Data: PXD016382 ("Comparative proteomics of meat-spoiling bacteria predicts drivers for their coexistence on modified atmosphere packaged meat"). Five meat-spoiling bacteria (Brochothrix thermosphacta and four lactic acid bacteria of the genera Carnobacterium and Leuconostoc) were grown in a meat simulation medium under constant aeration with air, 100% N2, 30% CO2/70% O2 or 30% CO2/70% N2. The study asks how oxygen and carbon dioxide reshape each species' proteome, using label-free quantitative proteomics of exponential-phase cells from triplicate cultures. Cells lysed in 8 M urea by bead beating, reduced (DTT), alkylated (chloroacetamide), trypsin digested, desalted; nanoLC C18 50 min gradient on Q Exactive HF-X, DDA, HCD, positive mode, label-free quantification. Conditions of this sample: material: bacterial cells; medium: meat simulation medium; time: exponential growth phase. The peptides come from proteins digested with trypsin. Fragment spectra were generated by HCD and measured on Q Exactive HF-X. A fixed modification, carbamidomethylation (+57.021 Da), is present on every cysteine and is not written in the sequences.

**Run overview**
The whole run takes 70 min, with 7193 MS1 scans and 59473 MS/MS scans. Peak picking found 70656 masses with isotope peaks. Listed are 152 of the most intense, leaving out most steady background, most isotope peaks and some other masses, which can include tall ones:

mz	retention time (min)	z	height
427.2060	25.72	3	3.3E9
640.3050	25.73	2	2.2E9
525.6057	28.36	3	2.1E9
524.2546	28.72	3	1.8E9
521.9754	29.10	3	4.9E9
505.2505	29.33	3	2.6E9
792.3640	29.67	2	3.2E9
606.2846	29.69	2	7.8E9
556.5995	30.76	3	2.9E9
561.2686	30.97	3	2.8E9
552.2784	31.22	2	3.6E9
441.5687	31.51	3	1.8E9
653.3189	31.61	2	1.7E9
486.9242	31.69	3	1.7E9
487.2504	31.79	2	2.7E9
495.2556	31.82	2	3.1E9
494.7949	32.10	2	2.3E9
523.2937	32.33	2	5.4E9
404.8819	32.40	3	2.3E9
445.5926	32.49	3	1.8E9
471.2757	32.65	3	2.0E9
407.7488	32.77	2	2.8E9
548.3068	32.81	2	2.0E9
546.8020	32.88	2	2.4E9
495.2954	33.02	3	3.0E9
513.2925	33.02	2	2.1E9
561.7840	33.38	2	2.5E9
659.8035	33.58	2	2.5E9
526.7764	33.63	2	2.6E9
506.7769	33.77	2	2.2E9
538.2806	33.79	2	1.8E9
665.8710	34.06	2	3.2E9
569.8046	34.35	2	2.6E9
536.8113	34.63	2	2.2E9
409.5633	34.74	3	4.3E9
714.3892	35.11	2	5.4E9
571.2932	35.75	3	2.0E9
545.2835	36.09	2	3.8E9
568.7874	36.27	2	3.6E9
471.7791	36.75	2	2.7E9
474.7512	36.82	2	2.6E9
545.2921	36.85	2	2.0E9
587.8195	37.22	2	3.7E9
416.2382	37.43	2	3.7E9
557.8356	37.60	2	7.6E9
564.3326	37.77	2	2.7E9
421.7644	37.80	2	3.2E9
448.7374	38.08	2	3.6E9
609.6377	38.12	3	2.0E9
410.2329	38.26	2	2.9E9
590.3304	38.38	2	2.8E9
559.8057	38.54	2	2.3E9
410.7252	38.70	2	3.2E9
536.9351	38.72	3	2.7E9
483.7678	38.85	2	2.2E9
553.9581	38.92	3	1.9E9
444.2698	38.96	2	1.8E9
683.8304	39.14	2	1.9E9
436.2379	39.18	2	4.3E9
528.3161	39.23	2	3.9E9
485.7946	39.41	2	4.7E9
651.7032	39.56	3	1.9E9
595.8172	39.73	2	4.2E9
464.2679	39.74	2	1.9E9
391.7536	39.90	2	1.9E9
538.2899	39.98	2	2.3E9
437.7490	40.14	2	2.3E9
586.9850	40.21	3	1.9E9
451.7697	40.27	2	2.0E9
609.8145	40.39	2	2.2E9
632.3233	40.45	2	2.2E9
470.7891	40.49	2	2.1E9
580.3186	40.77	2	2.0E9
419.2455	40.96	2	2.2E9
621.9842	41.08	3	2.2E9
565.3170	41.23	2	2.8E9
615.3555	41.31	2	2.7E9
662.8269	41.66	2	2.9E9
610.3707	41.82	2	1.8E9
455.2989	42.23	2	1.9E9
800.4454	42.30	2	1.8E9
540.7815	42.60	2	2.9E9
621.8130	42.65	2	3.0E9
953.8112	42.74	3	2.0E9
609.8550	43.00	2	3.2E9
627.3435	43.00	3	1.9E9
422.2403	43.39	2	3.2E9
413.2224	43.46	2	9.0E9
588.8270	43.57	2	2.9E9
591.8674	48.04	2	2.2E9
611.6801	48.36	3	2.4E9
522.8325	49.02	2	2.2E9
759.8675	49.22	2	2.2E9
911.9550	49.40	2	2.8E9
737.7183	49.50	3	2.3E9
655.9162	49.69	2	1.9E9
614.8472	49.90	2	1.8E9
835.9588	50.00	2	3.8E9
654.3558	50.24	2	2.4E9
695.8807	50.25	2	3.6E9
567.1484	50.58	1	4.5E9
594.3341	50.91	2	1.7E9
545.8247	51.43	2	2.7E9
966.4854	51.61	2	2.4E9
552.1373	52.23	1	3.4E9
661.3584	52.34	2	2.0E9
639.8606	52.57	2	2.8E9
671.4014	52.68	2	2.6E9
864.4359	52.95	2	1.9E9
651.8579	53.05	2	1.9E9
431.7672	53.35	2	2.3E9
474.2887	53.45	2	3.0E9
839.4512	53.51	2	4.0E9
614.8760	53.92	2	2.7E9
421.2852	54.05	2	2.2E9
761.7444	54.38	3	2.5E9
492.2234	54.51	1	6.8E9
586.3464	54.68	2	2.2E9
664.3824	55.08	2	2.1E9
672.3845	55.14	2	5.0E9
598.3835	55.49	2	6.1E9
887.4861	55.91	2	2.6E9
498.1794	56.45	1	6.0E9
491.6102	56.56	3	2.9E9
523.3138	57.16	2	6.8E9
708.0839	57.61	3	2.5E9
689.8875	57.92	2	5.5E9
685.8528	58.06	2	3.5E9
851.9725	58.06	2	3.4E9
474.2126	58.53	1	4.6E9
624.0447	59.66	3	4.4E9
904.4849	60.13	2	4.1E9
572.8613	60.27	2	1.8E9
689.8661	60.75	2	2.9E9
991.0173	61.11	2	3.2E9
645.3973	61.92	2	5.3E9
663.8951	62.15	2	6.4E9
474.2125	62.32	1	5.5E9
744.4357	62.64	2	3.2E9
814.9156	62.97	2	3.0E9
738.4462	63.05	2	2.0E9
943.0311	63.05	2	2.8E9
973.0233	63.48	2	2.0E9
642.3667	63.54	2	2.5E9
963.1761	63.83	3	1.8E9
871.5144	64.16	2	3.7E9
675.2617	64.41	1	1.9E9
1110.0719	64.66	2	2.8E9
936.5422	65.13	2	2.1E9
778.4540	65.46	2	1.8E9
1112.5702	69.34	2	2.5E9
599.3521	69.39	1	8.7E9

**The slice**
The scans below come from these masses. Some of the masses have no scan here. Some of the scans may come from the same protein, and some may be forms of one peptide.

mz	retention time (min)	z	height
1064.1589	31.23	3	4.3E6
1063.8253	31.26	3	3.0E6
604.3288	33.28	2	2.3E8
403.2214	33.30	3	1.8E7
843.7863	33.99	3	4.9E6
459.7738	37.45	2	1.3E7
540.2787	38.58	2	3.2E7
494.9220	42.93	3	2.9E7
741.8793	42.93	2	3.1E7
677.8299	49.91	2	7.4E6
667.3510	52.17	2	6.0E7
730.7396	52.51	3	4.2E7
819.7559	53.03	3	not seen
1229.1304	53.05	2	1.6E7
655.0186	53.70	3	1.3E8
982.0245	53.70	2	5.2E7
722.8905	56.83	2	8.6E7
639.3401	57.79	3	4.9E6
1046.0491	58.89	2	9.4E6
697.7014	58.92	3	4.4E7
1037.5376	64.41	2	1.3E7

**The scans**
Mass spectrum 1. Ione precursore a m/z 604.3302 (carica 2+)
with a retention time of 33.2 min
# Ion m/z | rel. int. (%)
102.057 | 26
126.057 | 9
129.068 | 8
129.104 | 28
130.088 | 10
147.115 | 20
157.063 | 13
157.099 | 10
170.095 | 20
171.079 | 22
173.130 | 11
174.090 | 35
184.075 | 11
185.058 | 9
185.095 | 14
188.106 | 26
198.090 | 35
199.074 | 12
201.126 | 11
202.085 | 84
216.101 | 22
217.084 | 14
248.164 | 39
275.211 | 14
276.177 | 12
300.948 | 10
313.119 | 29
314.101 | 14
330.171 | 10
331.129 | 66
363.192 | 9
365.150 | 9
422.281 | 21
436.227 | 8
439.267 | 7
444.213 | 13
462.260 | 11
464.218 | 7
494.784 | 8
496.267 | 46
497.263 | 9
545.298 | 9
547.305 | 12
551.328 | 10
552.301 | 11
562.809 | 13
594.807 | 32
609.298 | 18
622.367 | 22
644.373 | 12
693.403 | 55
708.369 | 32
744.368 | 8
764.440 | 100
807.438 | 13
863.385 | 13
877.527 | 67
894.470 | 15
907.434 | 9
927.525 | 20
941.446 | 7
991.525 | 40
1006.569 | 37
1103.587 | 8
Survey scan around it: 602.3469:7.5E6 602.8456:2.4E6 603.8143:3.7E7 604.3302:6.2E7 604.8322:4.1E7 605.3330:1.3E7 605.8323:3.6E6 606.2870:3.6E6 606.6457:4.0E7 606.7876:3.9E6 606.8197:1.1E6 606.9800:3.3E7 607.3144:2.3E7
Ion assignments:
147.115: y1 +K
275.211: y2 +K
422.281: y3 +F
551.328: y4 +E
622.367: y5 +A
693.403: y6 +A
764.440: y7 +A
877.527: y8 +L
439.267: y8++
1006.569: y9 +E
547.305: y10++ +S
202.085: b2 +NS
331.129: b3 +E
444.213: b4 +L
129.104: y1-H2O
130.088: y1-NH3
494.784: y9-H2O++
184.075: b2-H2O
185.058: b2-NH3
313.119: b3-H2O
314.101: b3-NH3
174.090: a2
199.074: int(SE-H2O)
217.084: int(SE)
276.177: int(FK)
330.171: int(SEL)
102.057: Imm-E
Peptide: NSELAAAEFKK (near certain, 99%)

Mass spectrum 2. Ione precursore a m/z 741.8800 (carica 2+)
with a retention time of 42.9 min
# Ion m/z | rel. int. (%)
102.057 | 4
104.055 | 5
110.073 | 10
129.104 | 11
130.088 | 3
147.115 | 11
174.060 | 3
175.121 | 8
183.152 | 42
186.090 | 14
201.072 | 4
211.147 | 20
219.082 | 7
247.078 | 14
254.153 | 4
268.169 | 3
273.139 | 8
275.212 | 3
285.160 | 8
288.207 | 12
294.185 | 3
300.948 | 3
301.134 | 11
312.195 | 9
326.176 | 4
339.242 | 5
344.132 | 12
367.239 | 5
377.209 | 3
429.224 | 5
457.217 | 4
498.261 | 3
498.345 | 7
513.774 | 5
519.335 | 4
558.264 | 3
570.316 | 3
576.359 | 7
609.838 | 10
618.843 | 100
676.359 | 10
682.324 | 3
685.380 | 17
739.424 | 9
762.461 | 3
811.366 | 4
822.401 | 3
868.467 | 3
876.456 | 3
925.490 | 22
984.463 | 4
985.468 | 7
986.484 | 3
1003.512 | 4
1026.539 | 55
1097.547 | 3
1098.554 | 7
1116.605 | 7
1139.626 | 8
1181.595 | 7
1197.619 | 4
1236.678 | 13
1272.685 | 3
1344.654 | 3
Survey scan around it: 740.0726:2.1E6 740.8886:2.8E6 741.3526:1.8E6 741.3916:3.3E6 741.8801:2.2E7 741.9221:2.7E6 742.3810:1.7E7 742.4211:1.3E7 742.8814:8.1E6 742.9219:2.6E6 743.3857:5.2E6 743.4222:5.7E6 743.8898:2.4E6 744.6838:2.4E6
Ion assignments:
147.115: y1 +K
275.212: y2 +K
519.335: y4 +PF
576.359: y5 +G
739.424: y6 +Y
868.467: y7 +E
925.490: y8 +G
1026.539: y9 +T
513.774: y9++
1139.626: y10 +I
570.316: y10++
1236.678: y11 +P
618.843: y11++
676.359: y12++ +D
247.078: b2 +MD
344.132: b3 +P
457.217: b4 +I
558.264: b5 +T
129.104: y1-H2O
130.088: y1-NH3
609.838: y11-H2O++
219.082: a2
429.224: a4
294.185: int(PIT-H2O)
312.195: int(PIT)
326.176: int(DPI)
498.261: int(PITGE)
102.057: Imm-E
104.055: Imm-M
Peptide: MDPITGEYGPFKK (near certain, 99%)
Apparently also in the isolation window: LPGVIQQQIETEK (2+, m/z 741.92): b2 211.147, b3 268.169, b4 367.239, y3 377.209, y8 1003.512, y9 1116.605

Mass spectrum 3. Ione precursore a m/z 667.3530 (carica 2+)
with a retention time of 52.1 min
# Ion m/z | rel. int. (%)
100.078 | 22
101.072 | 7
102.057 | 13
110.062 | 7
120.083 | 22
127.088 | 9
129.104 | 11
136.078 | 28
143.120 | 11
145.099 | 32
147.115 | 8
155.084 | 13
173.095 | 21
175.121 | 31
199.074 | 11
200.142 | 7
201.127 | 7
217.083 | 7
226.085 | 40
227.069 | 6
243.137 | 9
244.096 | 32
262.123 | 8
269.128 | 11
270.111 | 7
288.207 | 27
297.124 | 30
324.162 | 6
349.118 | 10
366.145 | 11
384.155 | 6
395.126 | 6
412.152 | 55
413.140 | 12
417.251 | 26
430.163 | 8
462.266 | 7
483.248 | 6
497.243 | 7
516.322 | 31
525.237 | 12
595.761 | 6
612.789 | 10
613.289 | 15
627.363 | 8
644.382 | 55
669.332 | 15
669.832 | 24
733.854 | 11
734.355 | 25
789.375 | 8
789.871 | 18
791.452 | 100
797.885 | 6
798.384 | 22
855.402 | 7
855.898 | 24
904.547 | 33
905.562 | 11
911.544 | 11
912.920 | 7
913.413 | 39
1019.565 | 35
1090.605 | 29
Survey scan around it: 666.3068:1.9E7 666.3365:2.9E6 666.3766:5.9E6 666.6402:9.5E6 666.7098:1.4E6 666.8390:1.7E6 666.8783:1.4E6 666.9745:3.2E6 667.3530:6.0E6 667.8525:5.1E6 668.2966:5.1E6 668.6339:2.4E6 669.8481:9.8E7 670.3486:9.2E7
Ion assignments:
175.121: y1 +R
288.207: y2 +I
417.251: y3 +E
516.322: y4 +V
644.382: y5 +Q
791.452: y6 +F
1019.565: y8 +DL
1090.605: y9 +A
244.096: b2 +EN
430.163: b4 +AD
226.085: b2-H2O
227.069: b2-NH3
297.124: b3-H2O
412.152: b4-H2O
413.140: b4-NH3
525.237: b5-H2O
102.057: a1
243.137: int(EI)
101.072: Imm-Q
120.083: Imm-F
Peptide: ENADLFQVEIR (near certain, 99%)

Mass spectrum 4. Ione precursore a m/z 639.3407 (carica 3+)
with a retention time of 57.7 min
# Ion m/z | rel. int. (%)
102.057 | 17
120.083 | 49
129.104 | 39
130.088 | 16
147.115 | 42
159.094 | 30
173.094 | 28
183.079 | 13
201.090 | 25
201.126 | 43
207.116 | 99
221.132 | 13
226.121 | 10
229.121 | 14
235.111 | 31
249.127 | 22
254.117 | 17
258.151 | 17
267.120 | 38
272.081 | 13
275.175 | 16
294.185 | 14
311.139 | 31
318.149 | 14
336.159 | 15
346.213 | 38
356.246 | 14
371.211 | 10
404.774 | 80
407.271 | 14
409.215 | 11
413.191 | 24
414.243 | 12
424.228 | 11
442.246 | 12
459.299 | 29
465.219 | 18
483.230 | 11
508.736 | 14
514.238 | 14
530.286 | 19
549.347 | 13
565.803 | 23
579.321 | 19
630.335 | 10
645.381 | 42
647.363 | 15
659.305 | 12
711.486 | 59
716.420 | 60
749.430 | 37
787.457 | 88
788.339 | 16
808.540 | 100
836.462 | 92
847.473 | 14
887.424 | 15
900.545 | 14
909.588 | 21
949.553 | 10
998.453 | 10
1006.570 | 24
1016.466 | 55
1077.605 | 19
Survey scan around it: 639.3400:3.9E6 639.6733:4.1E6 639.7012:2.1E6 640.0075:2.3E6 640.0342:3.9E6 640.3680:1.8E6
Ion assignments:
147.115: y1 +K
275.175: y2 +Q
346.213: y3 +A
459.299: y4 +L
645.381: y5 +W
716.420: y6 +A
787.457: y7 +A
900.545: y8 +I
229.121: b2 +DI
887.424: b8
1016.466: b9 +E
508.736: b9++
129.104: y1-H2O
130.088: y1-NH3
258.151: y2-NH3
998.453: b9-H2O
201.126: a2
371.211: int(AWL)
102.057: Imm-E
159.094: Imm-W
Peptide: DIKQATDDEIAAWLAQK (near certain, 99%)

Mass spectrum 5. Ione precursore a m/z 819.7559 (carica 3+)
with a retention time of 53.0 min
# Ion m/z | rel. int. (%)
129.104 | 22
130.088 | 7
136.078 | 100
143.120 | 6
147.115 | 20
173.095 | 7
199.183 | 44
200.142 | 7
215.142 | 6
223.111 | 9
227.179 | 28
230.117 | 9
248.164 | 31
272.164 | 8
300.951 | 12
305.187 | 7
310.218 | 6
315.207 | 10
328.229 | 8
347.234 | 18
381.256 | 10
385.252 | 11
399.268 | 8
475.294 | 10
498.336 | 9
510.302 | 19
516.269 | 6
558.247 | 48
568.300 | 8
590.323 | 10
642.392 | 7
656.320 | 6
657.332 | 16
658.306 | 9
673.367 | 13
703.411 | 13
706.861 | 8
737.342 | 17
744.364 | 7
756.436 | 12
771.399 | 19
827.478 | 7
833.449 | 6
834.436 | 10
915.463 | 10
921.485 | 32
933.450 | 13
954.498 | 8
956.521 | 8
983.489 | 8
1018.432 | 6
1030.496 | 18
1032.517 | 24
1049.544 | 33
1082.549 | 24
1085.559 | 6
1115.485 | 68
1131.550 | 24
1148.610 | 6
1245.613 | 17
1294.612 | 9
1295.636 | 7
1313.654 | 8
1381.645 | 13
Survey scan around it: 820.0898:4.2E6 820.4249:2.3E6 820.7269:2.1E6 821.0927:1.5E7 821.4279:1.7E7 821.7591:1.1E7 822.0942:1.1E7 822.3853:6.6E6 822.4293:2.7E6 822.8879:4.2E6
Ion assignments:
147.115: y1 +K
248.164: y2 +T
347.234: y3 +V
510.302: y4 +Y
673.367: y5 +Y
915.463: y7 +NQ
1030.496: y8 +D
1131.550: y9 +T
1294.612: y10 +Y
1381.645: y11 +S
744.364: y20+++
227.179: b2 +II
328.229: b3 +T
399.268: b4 +A
498.336: b5 +V
642.392: b7 +SG
129.104: y1-H2O
130.088: y1-NH3
310.218: b3-H2O
381.256: b4-H2O
199.183: a2
173.095: int(TA)
215.142: int(IT)
272.164: int(TAV)
385.252: int(ITAV)
136.078: Imm-Y
Peptide: IITAVSGLTGYSYTDNQYYVTK (near certain, 99%)
Apparently also in the isolation window: IEMHFLPDVYVPCEVCHGTR (3+, m/z 820.39): b6 771.399, y8 1018.432, b9 1082.549, y9 1115.485, b10 1245.613

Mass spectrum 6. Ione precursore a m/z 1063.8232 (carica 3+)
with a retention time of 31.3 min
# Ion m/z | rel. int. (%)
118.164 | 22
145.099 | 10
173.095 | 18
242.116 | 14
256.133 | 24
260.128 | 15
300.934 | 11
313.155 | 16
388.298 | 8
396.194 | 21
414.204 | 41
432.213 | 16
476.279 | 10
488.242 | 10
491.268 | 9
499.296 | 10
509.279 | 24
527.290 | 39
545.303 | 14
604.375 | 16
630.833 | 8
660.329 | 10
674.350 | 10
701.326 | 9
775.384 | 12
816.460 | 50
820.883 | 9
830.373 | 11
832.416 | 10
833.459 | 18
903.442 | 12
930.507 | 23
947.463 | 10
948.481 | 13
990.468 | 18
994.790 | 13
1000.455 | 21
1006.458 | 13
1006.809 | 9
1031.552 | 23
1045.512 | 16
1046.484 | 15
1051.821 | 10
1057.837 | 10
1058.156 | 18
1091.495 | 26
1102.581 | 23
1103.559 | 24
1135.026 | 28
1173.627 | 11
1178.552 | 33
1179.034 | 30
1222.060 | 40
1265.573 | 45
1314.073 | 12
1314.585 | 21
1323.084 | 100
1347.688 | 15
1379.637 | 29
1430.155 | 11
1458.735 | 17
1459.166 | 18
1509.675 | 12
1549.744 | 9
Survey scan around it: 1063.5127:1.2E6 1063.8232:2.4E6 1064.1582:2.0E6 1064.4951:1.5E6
Ion assignments:
388.298: y3 +KIK
604.375: y5 +SE
816.460: y7 +PD
930.507: y8 +N
1031.552: y9 +T
1102.581: y10 +A
1173.627: y11 +A
630.833: y12++ +S
1347.688: y13 +S
674.350: y13++
1549.744: y15 +SD
775.384: y15++
832.416: y16++ +N
903.442: y18++ +AA
990.468: y20++ +SS
1091.495: y22++ +SD
1135.026: y23++ +S
1178.552: y24++ +S
1222.060: y25++ +S
1265.573: y26++ +S
1323.084: y27++ +D
1379.637: y28++ +I
1430.155: y29++ +T
1006.458: y31+++ +TG
173.095: b2 +AT
432.213: b5 +TGT
545.303: b6 +I
660.329: b7 +D
1314.073: y27-H2O++
1314.585: y27-NH3++
256.133: b3-H2O
313.155: b4-H2O
414.204: b5-H2O
527.290: b6-H2O
145.099: a2
1057.837: precursor-H2O+++
1058.156: precursor-NH3+++
242.116: int(TTG-H2O)
260.128: int(TTG)
Peptide: ATTGTIDSSSSSDSSAANSDSSAATNPDSEKIK (near certain, 99%)

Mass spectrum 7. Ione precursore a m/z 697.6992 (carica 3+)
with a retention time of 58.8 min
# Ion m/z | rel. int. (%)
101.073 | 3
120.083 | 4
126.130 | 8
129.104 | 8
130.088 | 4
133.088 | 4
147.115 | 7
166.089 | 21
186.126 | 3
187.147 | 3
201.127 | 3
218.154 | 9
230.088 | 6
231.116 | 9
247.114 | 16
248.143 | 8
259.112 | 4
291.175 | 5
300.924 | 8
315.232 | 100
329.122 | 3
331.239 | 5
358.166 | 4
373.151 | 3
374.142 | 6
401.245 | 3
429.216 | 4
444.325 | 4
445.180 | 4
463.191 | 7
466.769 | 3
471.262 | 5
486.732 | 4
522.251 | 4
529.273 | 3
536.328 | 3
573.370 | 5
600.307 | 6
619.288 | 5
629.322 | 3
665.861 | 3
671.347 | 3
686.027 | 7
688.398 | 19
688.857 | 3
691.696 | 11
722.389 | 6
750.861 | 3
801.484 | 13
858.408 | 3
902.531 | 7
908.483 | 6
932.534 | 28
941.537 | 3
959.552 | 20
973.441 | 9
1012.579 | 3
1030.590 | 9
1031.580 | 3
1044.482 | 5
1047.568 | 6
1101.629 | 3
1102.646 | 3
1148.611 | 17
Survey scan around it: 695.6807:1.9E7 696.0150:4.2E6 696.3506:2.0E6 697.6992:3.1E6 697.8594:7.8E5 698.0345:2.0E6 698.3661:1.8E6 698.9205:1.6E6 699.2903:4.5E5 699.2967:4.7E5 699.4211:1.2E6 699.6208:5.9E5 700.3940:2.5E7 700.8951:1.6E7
Ion assignments:
147.115: y1 +K
218.154: y2 +A
331.239: y3 +L
444.325: y4 +L
573.370: y5 +E
688.398: y6 +D
801.484: y7 +I
401.245: y7++
902.531: y8 +T
959.552: y9 +G
1030.590: y10 +A
1101.629: y11 +A
908.483: y18++
129.104: y1-H2O
130.088: y1-NH3
201.127: y2-NH3
941.537: y9-H2O
1012.579: y10-H2O
259.112: b2-NH3
373.151: b3-H2O
374.142: b3-NH3
445.180: b4-NH3
858.408: b8-NH3
429.216: b8-H2O++
973.441: b9-NH3
486.732: b9-H2O++
1044.482: b10-NH3
522.251: b10-H2O++
750.861: b15-H2O++
101.073: a1
248.143: a2
691.696: precursor-H2O+++
186.126: int(GK)
358.166: int(IDE)
120.083: Imm-F
Peptide: QFDAGKLDDAAGTIDELLAK (near certain, 99%)
Apparently also in the isolation window: VM(ox)TDPIADFLTR (2+, m/z 697.86): b2 247.114, b4 463.191, y4 536.328, y6 722.389, y8 932.534, y9 1047.568, y10 1148.611

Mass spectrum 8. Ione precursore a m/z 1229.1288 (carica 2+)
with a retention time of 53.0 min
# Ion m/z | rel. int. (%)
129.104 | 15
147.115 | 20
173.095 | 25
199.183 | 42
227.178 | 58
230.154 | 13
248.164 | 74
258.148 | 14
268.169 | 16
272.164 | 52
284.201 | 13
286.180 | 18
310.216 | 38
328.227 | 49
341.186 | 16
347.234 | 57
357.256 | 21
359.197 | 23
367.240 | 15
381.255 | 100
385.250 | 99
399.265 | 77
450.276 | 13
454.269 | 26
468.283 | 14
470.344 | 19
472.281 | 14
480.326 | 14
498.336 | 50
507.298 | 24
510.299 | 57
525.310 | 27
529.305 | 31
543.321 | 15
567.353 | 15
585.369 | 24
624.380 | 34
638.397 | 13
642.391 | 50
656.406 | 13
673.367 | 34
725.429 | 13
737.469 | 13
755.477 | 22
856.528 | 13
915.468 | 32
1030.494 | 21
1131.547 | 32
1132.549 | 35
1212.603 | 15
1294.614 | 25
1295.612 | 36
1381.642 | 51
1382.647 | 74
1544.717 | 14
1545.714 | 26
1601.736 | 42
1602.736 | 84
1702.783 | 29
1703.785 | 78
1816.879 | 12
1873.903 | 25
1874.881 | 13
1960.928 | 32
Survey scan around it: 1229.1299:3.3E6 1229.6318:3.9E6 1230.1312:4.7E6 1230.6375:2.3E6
Same neutral mass as scan 5, at another charge and at about the same time. Shared peaks include that scan's y3, y4, y5, y7, y8, y9, y10 and y11.
Ion assignments:
147.115: y1 +K
248.164: y2 +T
347.234: y3 +V
510.299: y4 +Y
673.367: y5 +Y
915.468: y7 +NQ
1030.494: y8 +D
1131.547: y9 +T
1294.614: y10 +Y
1381.642: y11 +S
1544.717: y12 +Y
1601.736: y13 +G
1702.783: y14 +T
227.178: b2 +II
328.227: b3 +T
399.265: b4 +A
498.336: b5 +V
585.369: b6 +S
642.391: b7 +G
755.477: b8 +L
856.528: b9 +T
129.104: y1-H2O
230.154: y2-H2O
310.216: b3-H2O
381.255: b4-H2O
480.326: b5-H2O
567.353: b6-H2O
624.380: b7-H2O
737.469: b8-H2O
199.183: a2
173.095: int(TA)
258.148: int(AVS)
268.169: int(ITA-H2O)
272.164: int(TAV)
286.180: int(ITA)
359.197: int(TAVS)
385.250: int(ITAV)
1132.549: y9 isotope
1295.612: y10 isotope
1382.647: y11 isotope
1545.714: y12 isotope
Peptide: IITAVSGLTGYSYTDNQYYVTK (near certain, 99%)

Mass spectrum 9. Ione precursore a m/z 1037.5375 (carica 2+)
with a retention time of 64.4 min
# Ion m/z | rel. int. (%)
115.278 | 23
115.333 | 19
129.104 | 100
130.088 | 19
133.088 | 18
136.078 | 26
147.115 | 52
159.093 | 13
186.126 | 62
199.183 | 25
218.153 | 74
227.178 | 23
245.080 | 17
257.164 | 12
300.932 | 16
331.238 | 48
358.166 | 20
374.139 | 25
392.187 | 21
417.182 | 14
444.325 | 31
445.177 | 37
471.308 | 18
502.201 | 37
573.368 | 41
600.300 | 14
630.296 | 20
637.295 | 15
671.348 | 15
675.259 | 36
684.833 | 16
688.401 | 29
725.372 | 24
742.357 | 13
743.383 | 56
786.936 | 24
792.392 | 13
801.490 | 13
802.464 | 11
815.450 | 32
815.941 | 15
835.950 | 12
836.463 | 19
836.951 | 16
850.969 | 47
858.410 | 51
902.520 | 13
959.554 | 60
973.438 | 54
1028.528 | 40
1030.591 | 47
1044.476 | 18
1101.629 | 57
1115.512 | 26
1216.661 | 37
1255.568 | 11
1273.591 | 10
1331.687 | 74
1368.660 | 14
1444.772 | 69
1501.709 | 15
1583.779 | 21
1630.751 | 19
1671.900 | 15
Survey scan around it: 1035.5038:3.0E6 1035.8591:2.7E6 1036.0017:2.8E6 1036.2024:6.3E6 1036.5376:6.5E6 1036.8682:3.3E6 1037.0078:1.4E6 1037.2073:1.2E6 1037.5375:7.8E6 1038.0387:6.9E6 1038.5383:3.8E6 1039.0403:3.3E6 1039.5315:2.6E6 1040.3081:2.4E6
Compared with scan 7, this peptide measures about 17.02 Da lighter. Recurring here: that scan's y3, y4, y5, y6, y7, y9, y10 and y11.
Ion assignments:
147.115: y1 +K
218.153: y2 +A
331.238: y3 +L
444.325: y4 +L
573.368: y5 +E
688.401: y6 +D
801.490: y7 +I
959.554: y9 +GT
1030.591: y10 +A
1101.629: y11 +A
1216.661: y12 +D
1331.687: y13 +D
1444.772: y14 +L
786.936: y15++ +K
815.450: y16++ +G
850.969: y17++ +A
374.139: b3 +(pyro)-QFD
445.177: b4 +A
502.201: b5 +G
630.296: b6 +K
743.383: b7 +L
858.410: b8 +D
973.438: b9 +D
1044.476: b10 +A
1115.512: b11 +A
1273.591: b13 +GT
637.295: b13++
1501.709: b15 +ID
1630.751: b16 +E
129.104: y1-H2O
130.088: y1-NH3
725.372: b7-H2O
1255.568: b13-H2O
1368.660: b14-H2O
684.833: b14-H2O++
417.182: a4
1028.528: precursor-H2O++
186.126: int(GK)
199.183: int(LL-CO)
227.178: int(LL)
245.080: int(DE)
257.164: int(AGK)
358.166: int(IDE)
Peptide: (pyro)-QFDAGKLDDAAGTIDELLAK (near certain, 99%)

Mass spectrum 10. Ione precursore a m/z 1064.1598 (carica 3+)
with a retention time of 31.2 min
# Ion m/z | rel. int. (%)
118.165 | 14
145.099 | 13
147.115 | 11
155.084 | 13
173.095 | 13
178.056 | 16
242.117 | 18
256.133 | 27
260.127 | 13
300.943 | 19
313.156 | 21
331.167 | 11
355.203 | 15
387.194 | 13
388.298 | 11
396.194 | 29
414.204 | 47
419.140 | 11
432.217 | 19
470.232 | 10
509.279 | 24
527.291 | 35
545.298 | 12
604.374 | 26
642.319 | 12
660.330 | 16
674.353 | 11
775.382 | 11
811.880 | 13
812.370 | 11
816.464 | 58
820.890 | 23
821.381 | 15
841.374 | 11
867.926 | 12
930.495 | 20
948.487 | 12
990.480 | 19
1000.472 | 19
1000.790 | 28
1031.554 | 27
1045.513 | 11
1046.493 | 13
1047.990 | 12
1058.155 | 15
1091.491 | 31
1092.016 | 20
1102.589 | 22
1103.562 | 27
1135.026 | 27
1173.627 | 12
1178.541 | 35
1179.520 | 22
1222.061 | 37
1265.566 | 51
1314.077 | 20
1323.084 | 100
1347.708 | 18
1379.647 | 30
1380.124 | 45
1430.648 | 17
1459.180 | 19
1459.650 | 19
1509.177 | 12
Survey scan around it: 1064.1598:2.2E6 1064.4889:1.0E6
Ion assignments:
147.115: y1 +K
388.298: y3 +KI
604.374: y5 +SE
816.464: y7 +PD
930.495: y8 +N
1031.554: y9 +T
1102.589: y10 +A
1173.627: y11 +A
1347.708: y13 +SS
674.353: y13++
775.382: y15++ +SD
867.926: y17++ +AN
990.480: y20++ +SSA
1047.990: y21++ +D
1135.026: y23++ +SS
1178.541: y24++ +S
1222.061: y25++ +S
1265.566: y26++ +S
1323.084: y27++ +D
1379.647: y28++ +I
1509.177: y31++ +TGT
173.095: b2 +AT
331.167: b4 +TG
432.217: b5 +T
545.298: b6 +I
660.330: b7 +D
1314.077: y27-H2O++
155.084: b2-H2O
256.133: b3-H2O
313.156: b4-H2O
414.204: b5-H2O
527.291: b6-H2O
642.319: b7-H2O
145.099: a2
1058.155: precursor-NH3+++
242.117: int(TTG-H2O)
260.127: int(TTG)
387.194: int(GTID)
Peptide: ATTGTIDSSSSSDSSAANSDSSAATNPDSEKIK at M+1 (near certain, 99%)

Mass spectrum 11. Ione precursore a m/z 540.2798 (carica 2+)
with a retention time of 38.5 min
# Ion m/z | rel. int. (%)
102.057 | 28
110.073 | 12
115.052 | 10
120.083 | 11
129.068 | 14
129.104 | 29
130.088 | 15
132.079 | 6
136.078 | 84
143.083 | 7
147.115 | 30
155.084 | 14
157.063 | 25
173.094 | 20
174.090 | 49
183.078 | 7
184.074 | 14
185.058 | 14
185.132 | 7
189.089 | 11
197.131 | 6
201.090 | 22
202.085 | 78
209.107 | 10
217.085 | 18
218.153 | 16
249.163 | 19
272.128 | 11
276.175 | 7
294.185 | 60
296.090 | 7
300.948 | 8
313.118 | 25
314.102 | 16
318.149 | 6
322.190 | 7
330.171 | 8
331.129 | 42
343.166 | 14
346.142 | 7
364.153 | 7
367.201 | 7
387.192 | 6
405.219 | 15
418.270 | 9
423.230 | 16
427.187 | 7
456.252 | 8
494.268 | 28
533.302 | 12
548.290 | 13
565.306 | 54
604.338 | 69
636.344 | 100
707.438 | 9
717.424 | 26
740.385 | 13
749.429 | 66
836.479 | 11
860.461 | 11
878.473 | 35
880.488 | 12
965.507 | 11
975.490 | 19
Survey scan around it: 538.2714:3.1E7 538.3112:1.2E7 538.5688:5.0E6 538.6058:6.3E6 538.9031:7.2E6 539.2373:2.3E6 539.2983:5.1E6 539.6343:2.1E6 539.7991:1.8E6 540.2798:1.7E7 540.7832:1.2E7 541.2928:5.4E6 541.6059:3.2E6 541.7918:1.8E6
Relative to scan 1, the neutral mass is about 128.10 Da lighter. Shared peaks include that scan's b2, b3 and y1. Moved by the same mass: that scan's y3 to 294.185 (y2 here), y4 to 423.230 (y3 here), y5 to 494.268 (y4 here), y6 to 565.306 (y5 here), y7 to 636.344 (y6 here).
Ion assignments:
147.115: y1 +K
294.185: y2 +F
423.230: y3 +E
494.268: y4 +A
565.306: y5 +A
636.344: y6 +A
749.429: y7 +L
878.473: y8 +E
965.507: y9 +S
202.085: b2 +NS
331.129: b3 +E
129.104: y1-H2O
130.088: y1-NH3
276.175: y2-H2O
405.219: y3-H2O
860.461: y8-H2O
184.074: b2-H2O
185.058: b2-NH3
313.118: b3-H2O
314.102: b3-NH3
427.187: b4-NH3
174.090: a2
143.083: int(AA)
185.132: int(LA)
189.089: int(SE-CO)
217.085: int(SE)
272.128: int(AAE)
330.171: int(SEL)
343.166: int(AAAE)
102.057: Imm-E
120.083: Imm-F
Peptide: NSELAAAEFK (near certain, 99%)
Apparently also in the isolation window: EAYIADSIAK (2+, m/z 540.79): b2 201.090, y2 218.153, b3 364.153, y4 418.270, y5 533.302, y6 604.338, y7 717.424, y8 880.488

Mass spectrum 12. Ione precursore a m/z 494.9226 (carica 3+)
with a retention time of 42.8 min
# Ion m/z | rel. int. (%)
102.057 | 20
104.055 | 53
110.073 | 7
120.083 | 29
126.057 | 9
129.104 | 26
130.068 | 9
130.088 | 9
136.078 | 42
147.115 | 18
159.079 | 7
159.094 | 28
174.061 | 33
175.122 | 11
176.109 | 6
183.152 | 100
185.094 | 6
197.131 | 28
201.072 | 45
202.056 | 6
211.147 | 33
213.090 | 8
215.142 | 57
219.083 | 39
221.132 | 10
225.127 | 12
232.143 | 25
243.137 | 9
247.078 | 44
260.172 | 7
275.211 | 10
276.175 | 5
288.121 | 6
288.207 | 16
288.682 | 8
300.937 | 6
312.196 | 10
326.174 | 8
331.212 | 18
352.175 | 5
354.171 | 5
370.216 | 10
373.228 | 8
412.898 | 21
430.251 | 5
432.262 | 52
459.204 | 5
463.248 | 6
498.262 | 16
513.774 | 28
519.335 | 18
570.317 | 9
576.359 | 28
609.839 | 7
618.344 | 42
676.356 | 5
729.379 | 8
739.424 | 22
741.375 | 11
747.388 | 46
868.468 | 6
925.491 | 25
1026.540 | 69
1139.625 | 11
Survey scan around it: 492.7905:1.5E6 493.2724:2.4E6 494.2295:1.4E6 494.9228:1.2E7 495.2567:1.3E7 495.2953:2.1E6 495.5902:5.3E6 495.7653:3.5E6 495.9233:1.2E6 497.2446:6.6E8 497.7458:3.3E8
The same neutral mass as scan 2, at another charge and at about the same time. The peaks in common include that scan's y6, y7, y8, y9, y9++, y10, y10++ and y12++.
Ion assignments:
147.115: y1 +K
275.211: y2 +K
519.335: y4 +PF
260.172: y4++
576.359: y5 +G
288.682: y5++
739.424: y6 +Y
370.216: y6++
868.468: y7 +E
925.491: y8 +G
463.248: y8++
1026.540: y9 +T
513.774: y9++
1139.625: y10 +I
570.317: y10++
412.898: y11+++ +P
676.356: y12++ +D
247.078: b2 +MD
129.104: y1-H2O
130.088: y1-NH3
609.839: y11-H2O++
219.083: a2
288.121: int(TGE)
312.196: int(PIT)
326.174: int(DPI)
373.228: int(PFK)
430.251: int(GPFK)
498.262: int(PITGE)
102.057: Imm-E
104.055: Imm-M
120.083: Imm-F
136.078: Imm-Y
Peptide: MDPITGEYGPFKK (near certain, 99%)
Apparently also in the isolation window: EIEWTVGR (2+, m/z 495.26): y1 175.122, y2 232.143, b2 243.137, y3 331.212, y4 432.262, y5 618.344, y6 747.388

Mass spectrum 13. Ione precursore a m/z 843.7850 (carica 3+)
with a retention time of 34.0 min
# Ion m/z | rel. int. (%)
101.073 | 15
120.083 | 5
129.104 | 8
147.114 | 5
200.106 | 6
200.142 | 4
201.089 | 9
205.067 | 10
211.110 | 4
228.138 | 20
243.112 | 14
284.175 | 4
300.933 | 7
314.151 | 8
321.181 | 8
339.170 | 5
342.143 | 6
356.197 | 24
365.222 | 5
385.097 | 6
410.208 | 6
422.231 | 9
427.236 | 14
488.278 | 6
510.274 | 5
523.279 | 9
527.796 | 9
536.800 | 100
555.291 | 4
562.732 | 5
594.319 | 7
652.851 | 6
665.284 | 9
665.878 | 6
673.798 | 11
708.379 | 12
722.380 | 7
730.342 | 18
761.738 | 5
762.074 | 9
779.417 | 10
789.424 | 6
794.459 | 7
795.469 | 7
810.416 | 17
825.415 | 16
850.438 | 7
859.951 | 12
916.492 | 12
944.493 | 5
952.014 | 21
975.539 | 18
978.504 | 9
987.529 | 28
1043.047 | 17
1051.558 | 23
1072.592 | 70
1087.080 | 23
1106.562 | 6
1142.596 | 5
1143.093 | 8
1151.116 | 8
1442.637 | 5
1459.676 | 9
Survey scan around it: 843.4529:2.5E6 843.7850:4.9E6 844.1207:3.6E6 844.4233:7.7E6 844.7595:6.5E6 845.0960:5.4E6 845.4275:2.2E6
Ion assignments:
147.114: y1 +K
321.181: y3 +SS
422.231: y4 +T
523.279: y5 +T
594.319: y6 +A
722.380: y7 +Q
850.438: y8 +Q
978.504: y9 +Q
1106.562: y10 +Q
810.416: y14++
859.951: y15++ +V
916.492: y16++ +L
952.014: y17++ +A
987.529: y18++ +A
1051.558: y19++ +Q
1087.080: y20++ +A
1151.116: y21++ +Q
228.138: b2 +IN
356.197: b3 +Q
427.236: b4 +A
555.291: b5 +Q
129.104: y1-H2O
1043.047: y19-NH3++
1142.596: y21-NH3++
211.110: b2-NH3
339.170: b3-NH3
410.208: b4-NH3
200.142: a2
200.106: int(QA)
243.112: int(NQ)
314.151: int(NQA)
101.073: Imm-Q
1143.093: y21-NH3++ isotope
Peptide: INQAQAALVKEQQQQQQATTSSK at M+1 (near certain, 99%)

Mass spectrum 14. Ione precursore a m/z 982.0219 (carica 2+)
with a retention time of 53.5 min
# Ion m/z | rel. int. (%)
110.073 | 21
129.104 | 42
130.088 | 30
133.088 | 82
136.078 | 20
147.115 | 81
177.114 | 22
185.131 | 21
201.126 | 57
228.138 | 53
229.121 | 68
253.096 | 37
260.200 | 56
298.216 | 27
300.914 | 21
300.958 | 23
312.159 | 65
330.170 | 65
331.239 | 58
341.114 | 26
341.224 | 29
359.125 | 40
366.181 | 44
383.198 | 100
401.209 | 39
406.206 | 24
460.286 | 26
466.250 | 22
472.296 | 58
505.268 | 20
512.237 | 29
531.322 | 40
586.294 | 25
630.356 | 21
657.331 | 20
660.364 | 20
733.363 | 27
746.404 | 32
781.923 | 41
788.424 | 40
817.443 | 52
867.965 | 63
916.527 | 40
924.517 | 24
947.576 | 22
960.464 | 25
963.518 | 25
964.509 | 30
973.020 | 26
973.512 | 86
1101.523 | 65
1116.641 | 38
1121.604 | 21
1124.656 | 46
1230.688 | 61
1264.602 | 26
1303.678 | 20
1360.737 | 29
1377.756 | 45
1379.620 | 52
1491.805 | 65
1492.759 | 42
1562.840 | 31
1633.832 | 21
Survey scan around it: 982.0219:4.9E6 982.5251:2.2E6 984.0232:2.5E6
Ion assignments:
147.115: y1 +K
260.200: y2 +L
331.239: y3 +A
460.286: y4 +E
531.322: y5 +A
660.364: y6 +E
788.424: y7 +Q
916.527: y8 +K
1116.641: y10 +SL
1230.688: y11 +N
1377.756: y12 +F
1491.805: y13 +N
746.404: y13++
1562.840: y14 +A
781.923: y14++
817.443: y15++ +A
867.965: y16++ +T
924.517: y17++ +L
229.121: b2 +DL
330.170: b3 +T
401.209: b4 +A
586.294: b6 +AN
733.363: b7 +F
1303.678: b12
129.104: y1-H2O
130.088: y1-NH3
1360.737: y12-NH3
312.159: b3-H2O
383.198: b4-H2O
201.126: a2
973.020: precursor-H2O++
973.512: precursor-NH3++
185.131: int(AL)
Peptide: DLTAANFNSLKQEAEALK (near certain, 99%)

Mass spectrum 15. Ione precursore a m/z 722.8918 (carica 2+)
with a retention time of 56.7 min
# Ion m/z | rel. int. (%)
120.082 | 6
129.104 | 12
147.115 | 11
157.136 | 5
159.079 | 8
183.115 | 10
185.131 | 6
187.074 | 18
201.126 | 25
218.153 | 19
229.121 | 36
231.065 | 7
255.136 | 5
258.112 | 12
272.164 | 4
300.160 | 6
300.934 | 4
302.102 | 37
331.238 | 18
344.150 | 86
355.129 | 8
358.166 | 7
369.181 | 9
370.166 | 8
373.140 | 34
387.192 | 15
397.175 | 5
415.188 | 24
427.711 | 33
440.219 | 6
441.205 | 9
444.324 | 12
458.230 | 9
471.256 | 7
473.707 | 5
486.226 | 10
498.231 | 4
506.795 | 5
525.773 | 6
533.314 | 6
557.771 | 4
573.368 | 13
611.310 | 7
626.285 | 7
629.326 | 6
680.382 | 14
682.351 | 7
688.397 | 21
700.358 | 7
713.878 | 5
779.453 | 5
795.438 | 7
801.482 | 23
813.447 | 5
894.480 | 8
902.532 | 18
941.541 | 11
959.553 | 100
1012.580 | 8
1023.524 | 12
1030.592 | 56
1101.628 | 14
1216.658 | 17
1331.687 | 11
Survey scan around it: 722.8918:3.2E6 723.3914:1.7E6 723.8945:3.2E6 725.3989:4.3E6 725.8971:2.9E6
Relative to scan 7, the neutral mass is about 646.31 Da lighter. Shared peaks include scan 7's y4, y5, y6, y7, y8, y9, y10 and y11.
Ion assignments:
147.115: y1 +K
218.153: y2 +A
331.238: y3 +L
444.324: y4 +L
573.368: y5 +E
688.397: y6 +D
801.482: y7 +I
902.532: y8 +T
959.553: y9 +G
1030.592: y10 +A
1101.628: y11 +A
1216.658: y12 +D
1331.687: y13 +D
229.121: b2 +LD
344.150: b3 +D
415.188: b4 +A
486.226: b5 +A
129.104: y1-H2O
941.541: y9-H2O
1012.580: y10-H2O
506.795: y10-H2O++
397.175: b4-H2O
626.285: b7-H2O
201.126: a2
387.192: a4
458.230: a5
713.878: precursor-H2O++
157.136: int(LA-CO)
159.079: int(GT)
185.131: int(LA)
187.074: int(DA)
231.065: int(DD)
258.112: int(DAA)
272.164: int(GTI)
302.102: int(DDA)
358.166: int(IDE)
373.140: int(DDAA)
Peptide: LDDAAGTIDELLAK (near certain, 99%)

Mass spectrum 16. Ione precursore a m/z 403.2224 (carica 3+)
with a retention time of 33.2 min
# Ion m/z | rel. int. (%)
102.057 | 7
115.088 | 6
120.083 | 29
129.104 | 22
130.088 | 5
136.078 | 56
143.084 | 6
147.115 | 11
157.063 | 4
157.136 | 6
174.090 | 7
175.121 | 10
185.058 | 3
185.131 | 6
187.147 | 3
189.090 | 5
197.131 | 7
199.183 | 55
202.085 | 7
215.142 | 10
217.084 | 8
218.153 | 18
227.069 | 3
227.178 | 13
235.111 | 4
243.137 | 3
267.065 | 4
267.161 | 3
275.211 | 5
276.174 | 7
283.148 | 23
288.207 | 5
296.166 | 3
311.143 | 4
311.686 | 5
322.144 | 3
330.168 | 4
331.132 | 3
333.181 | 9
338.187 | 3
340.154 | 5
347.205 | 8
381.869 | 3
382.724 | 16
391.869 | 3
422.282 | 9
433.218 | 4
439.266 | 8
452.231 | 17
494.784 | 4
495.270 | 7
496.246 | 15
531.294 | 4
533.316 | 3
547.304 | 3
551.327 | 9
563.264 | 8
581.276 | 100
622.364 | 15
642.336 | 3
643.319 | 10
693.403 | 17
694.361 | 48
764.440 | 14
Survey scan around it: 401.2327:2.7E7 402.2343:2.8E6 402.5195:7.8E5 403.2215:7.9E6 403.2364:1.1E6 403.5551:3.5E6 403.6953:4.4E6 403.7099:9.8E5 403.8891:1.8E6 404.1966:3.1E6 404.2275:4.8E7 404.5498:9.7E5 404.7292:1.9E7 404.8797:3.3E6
Same neutral mass as scan 1, at another charge and at about the same time. Shared peaks include that scan's y2, y3, y4, y5, y6, y7, y8++ and y10++.
Ion assignments:
147.115: y1 +K
275.211: y2 +K
422.282: y3 +F
551.327: y4 +E
622.364: y5 +A
311.686: y5++
693.403: y6 +A
347.205: y6++
764.440: y7 +A
382.724: y7++
439.266: y8++ +L
547.304: y10++ +SE
202.085: b2 +NS
331.132: b3 +E
129.104: y1-H2O
130.088: y1-NH3
533.316: y4-H2O
267.161: y4-H2O++
494.784: y9-H2O++
185.058: b2-NH3
174.090: a2
330.168: int(SEL)
102.057: Imm-E
120.083: Imm-F
Peptide: NSELAAAEFKK (near certain, 99%)

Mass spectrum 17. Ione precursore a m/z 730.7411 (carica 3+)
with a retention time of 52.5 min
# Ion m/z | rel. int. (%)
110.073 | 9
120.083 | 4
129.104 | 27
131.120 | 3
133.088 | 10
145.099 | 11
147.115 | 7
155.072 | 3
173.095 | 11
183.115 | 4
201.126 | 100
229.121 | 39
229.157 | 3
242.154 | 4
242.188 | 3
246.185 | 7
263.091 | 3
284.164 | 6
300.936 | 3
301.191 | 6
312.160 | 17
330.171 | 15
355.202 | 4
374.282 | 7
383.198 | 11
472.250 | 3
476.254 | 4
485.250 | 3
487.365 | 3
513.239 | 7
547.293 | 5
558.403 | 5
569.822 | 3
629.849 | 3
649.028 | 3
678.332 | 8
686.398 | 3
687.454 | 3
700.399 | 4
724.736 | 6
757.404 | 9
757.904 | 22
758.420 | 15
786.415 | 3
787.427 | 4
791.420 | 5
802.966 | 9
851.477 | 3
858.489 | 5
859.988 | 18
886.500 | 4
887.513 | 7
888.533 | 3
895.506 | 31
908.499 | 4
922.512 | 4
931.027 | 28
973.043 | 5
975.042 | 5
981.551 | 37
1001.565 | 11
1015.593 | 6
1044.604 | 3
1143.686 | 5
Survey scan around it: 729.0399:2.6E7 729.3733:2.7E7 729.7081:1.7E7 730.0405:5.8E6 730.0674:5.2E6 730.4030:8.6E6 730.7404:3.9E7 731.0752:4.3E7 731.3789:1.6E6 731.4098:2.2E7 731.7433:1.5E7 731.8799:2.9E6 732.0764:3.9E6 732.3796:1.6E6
Relative to scan 14, the neutral mass is about 227.17 Da heavier. Shared peaks include that scan's b2, b3 and y1. Shifted by that mass: scan 14's y2 to 487.365 (y4 here), y3 to 558.403 (y5 here), y4 to 687.454 (y6 here), y7 to 1015.593 (y9 here), y8 to 1143.686 (y10 here).
Ion assignments:
147.115: y1 +K
246.185: y2 +V
374.282: y3 +K
487.365: y4 +L
558.403: y5 +A
687.454: y6 +E
1015.593: y9 +QEA
1143.686: y10 +K
802.966: y14++
859.988: y15++ +N
895.506: y16++ +A
931.027: y17++ +A
981.551: y18++ +T
229.121: b2 +DL
330.171: b3 +T
472.250: b5 +AA
129.104: y1-H2O
229.157: y2-NH3
851.477: y15-NH3++
886.500: y16-H2O++
922.512: y17-NH3++
973.043: y18-NH3++
312.160: b3-H2O
383.198: b4-H2O
201.126: a2
724.736: precursor-H2O+++
145.099: int(TA-CO)
173.095: int(TA)
242.188: int(LK)
120.083: Imm-F
Peptide: DLTAANFNSLKQEAEALKVK (near certain, 99%)

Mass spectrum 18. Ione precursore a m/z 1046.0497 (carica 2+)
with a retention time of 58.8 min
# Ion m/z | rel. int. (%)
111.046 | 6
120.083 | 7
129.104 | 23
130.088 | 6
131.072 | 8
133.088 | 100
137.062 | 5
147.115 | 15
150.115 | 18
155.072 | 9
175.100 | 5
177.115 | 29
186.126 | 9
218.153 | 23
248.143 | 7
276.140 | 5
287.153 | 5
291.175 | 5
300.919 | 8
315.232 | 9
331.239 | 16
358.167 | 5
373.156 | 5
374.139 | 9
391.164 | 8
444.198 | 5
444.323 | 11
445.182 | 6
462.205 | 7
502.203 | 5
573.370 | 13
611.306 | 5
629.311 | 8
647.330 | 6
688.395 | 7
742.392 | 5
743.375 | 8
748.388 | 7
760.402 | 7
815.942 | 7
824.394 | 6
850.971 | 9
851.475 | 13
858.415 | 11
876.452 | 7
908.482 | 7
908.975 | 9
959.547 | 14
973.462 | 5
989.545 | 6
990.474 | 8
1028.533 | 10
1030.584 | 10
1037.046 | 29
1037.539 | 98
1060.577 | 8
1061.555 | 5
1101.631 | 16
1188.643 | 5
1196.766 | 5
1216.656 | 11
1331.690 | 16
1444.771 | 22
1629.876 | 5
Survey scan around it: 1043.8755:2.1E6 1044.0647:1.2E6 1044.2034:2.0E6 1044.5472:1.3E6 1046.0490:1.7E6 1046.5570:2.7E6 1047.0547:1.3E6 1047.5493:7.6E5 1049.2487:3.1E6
Same neutral mass as scan 7, in a different charge state and at about the same time. Recurring here: scan 7's y3, y4, y5, y6, y9, y10, y11 and y18++.
Ion assignments:
147.115: y1 +K
218.153: y2 +A
331.239: y3 +L
444.323: y4 +L
573.370: y5 +E
688.395: y6 +D
959.547: y9 +GTI
1030.584: y10 +A
1101.631: y11 +A
1216.656: y12 +D
1331.690: y13 +D
1444.771: y14 +L
1629.876: y16 +GK
850.971: y17++ +A
908.482: y18++ +D
276.140: b2 +QF
391.164: b3 +D
462.205: b4 +A
647.330: b6 +GK
760.402: b7 +L
990.474: b9 +DD
824.394: b16++
129.104: y1-H2O
130.088: y1-NH3
373.156: b3-H2O
374.139: b3-NH3
444.198: b4-H2O
445.182: b4-NH3
502.203: b5-NH3
629.311: b6-H2O
742.392: b7-H2O
743.375: b7-NH3
858.415: b8-NH3
248.143: a2
1037.046: precursor-H2O++
1037.539: precursor-NH3++
186.126: int(GK)
358.167: int(IDE)
120.083: Imm-F
851.475: y17++ isotope
Peptide: QFDAGKLDDAAGTIDELLAK (near certain, 99%)

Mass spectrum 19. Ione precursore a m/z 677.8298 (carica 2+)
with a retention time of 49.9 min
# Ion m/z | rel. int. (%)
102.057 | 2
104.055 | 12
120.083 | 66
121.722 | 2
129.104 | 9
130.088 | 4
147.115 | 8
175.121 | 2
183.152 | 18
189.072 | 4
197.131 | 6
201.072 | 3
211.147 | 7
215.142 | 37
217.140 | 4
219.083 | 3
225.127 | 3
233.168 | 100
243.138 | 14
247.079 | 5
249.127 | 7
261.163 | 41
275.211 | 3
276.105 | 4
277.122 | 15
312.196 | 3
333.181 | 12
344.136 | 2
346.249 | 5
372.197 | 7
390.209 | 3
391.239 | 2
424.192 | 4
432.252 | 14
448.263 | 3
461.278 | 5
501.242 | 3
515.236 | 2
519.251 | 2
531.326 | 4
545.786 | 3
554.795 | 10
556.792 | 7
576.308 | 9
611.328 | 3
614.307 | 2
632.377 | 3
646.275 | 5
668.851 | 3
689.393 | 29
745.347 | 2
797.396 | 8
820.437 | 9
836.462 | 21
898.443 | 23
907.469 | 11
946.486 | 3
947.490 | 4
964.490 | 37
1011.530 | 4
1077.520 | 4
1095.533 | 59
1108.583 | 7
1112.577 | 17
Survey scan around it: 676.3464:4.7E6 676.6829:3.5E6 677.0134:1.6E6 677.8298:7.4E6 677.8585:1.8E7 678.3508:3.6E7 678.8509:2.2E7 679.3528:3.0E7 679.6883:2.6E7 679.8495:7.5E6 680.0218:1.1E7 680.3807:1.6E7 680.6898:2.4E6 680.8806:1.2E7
Against scan 2, the neutral mass is about 128.10 Da lighter. Shared peaks include scan 2's b2, b3 and y1. Moved by the same mass: that scan's y4 to 391.239 (y3 here), y5 to 448.263 (y4 here), y6 to 611.328 (y5 here), y8 to 797.396 (y7 here), y9 to 898.443 (y8 here).
Ion assignments:
147.115: y1 +K
391.239: y3 +PF
448.263: y4 +G
611.328: y5 +Y
797.396: y7 +GE
898.443: y8 +T
1011.530: y9 +I
1108.583: y10 +P
554.795: y10++
247.079: b2 +MD
344.136: b3 +P
129.104: y1-H2O
130.088: y1-NH3
545.786: y10-H2O++
219.083: a2
312.196: int(PIT)
102.057: Imm-E
104.055: Imm-M
120.083: Imm-F
Peptide: MDPITGEYGPFK (near certain, 99%)
Apparently also in the isolation window: EIFEFIDDAKK (2+, m/z 677.86): b2 243.138, y2 275.211, y3 346.249, b3 390.209, y4 461.278, b4 519.251, y5 576.308, y6 689.393, y7 836.462, y9 1112.577

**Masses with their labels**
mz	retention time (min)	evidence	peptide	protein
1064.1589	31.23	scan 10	ATTGTIDSSSSSDSSAANSDSSAATNPDSEKIK at M+1	Lipoprotein (A0A7Z8CYJ7)
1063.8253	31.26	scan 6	ATTGTIDSSSSSDSSAANSDSSAATNPDSEKIK	Lipoprotein (A0A7Z8CYJ7)
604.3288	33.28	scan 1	NSELAAAEFKK	Lipoprotein (A0A7Z8CYJ7)
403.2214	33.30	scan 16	NSELAAAEFKK	Lipoprotein (A0A7Z8CYJ7)
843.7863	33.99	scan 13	INQAQAALVKEQQQQQQATTSSK at M+1	Lipoprotein (A0A7Z8CYJ7)
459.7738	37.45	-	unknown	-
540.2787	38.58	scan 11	NSELAAAEFK	Lipoprotein (A0A7Z8CYJ7)
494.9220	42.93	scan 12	MDPITGEYGPFKK	Lipoprotein (A0A7Z8CYJ7)
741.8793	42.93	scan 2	MDPITGEYGPFKK	Lipoprotein (A0A7Z8CYJ7)
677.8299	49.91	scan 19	MDPITGEYGPFK	Lipoprotein (A0A7Z8CYJ7)
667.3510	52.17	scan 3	ENADLFQVEIR	Lipoprotein (A0A7Z8CYJ7)
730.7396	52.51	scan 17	DLTAANFNSLKQEAEALKVK	Lipoprotein (A0A7Z8CYJ7)
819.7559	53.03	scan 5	IITAVSGLTGYSYTDNQYYVTK	Lipoprotein (A0A7Z8CYJ7)
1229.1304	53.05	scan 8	IITAVSGLTGYSYTDNQYYVTK	Lipoprotein (A0A7Z8CYJ7)
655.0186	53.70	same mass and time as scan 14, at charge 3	DLTAANFNSLKQEAEALK	Lipoprotein (A0A7Z8CYJ7)
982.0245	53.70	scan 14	DLTAANFNSLKQEAEALK	Lipoprotein (A0A7Z8CYJ7)
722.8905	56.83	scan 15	LDDAAGTIDELLAK	Lipoprotein (A0A7Z8CYJ7)
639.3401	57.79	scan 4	DIKQATDDEIAAWLAQK	Lipoprotein (A0A7Z8CYJ7)
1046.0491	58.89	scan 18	QFDAGKLDDAAGTIDELLAK	Lipoprotein (A0A7Z8CYJ7)
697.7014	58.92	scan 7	QFDAGKLDDAAGTIDELLAK	Lipoprotein (A0A7Z8CYJ7)
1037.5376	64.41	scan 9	(pyro)-QFDAGKLDDAAGTIDELLAK	Lipoprotein (A0A7Z8CYJ7)

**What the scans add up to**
- Scans 1, 2, 3, 4, 5, 6, 7, 8, 9, 10, 11, 12, 13, 14, 15, 16, 17, 18 and 19: 13 peptides of Lipoprotein (CKN69_07230, A0A7Z8CYJ7). These scans cover residues 147-209, 215-225, 230-246, 252-317 and 346-358 of its 363 residues.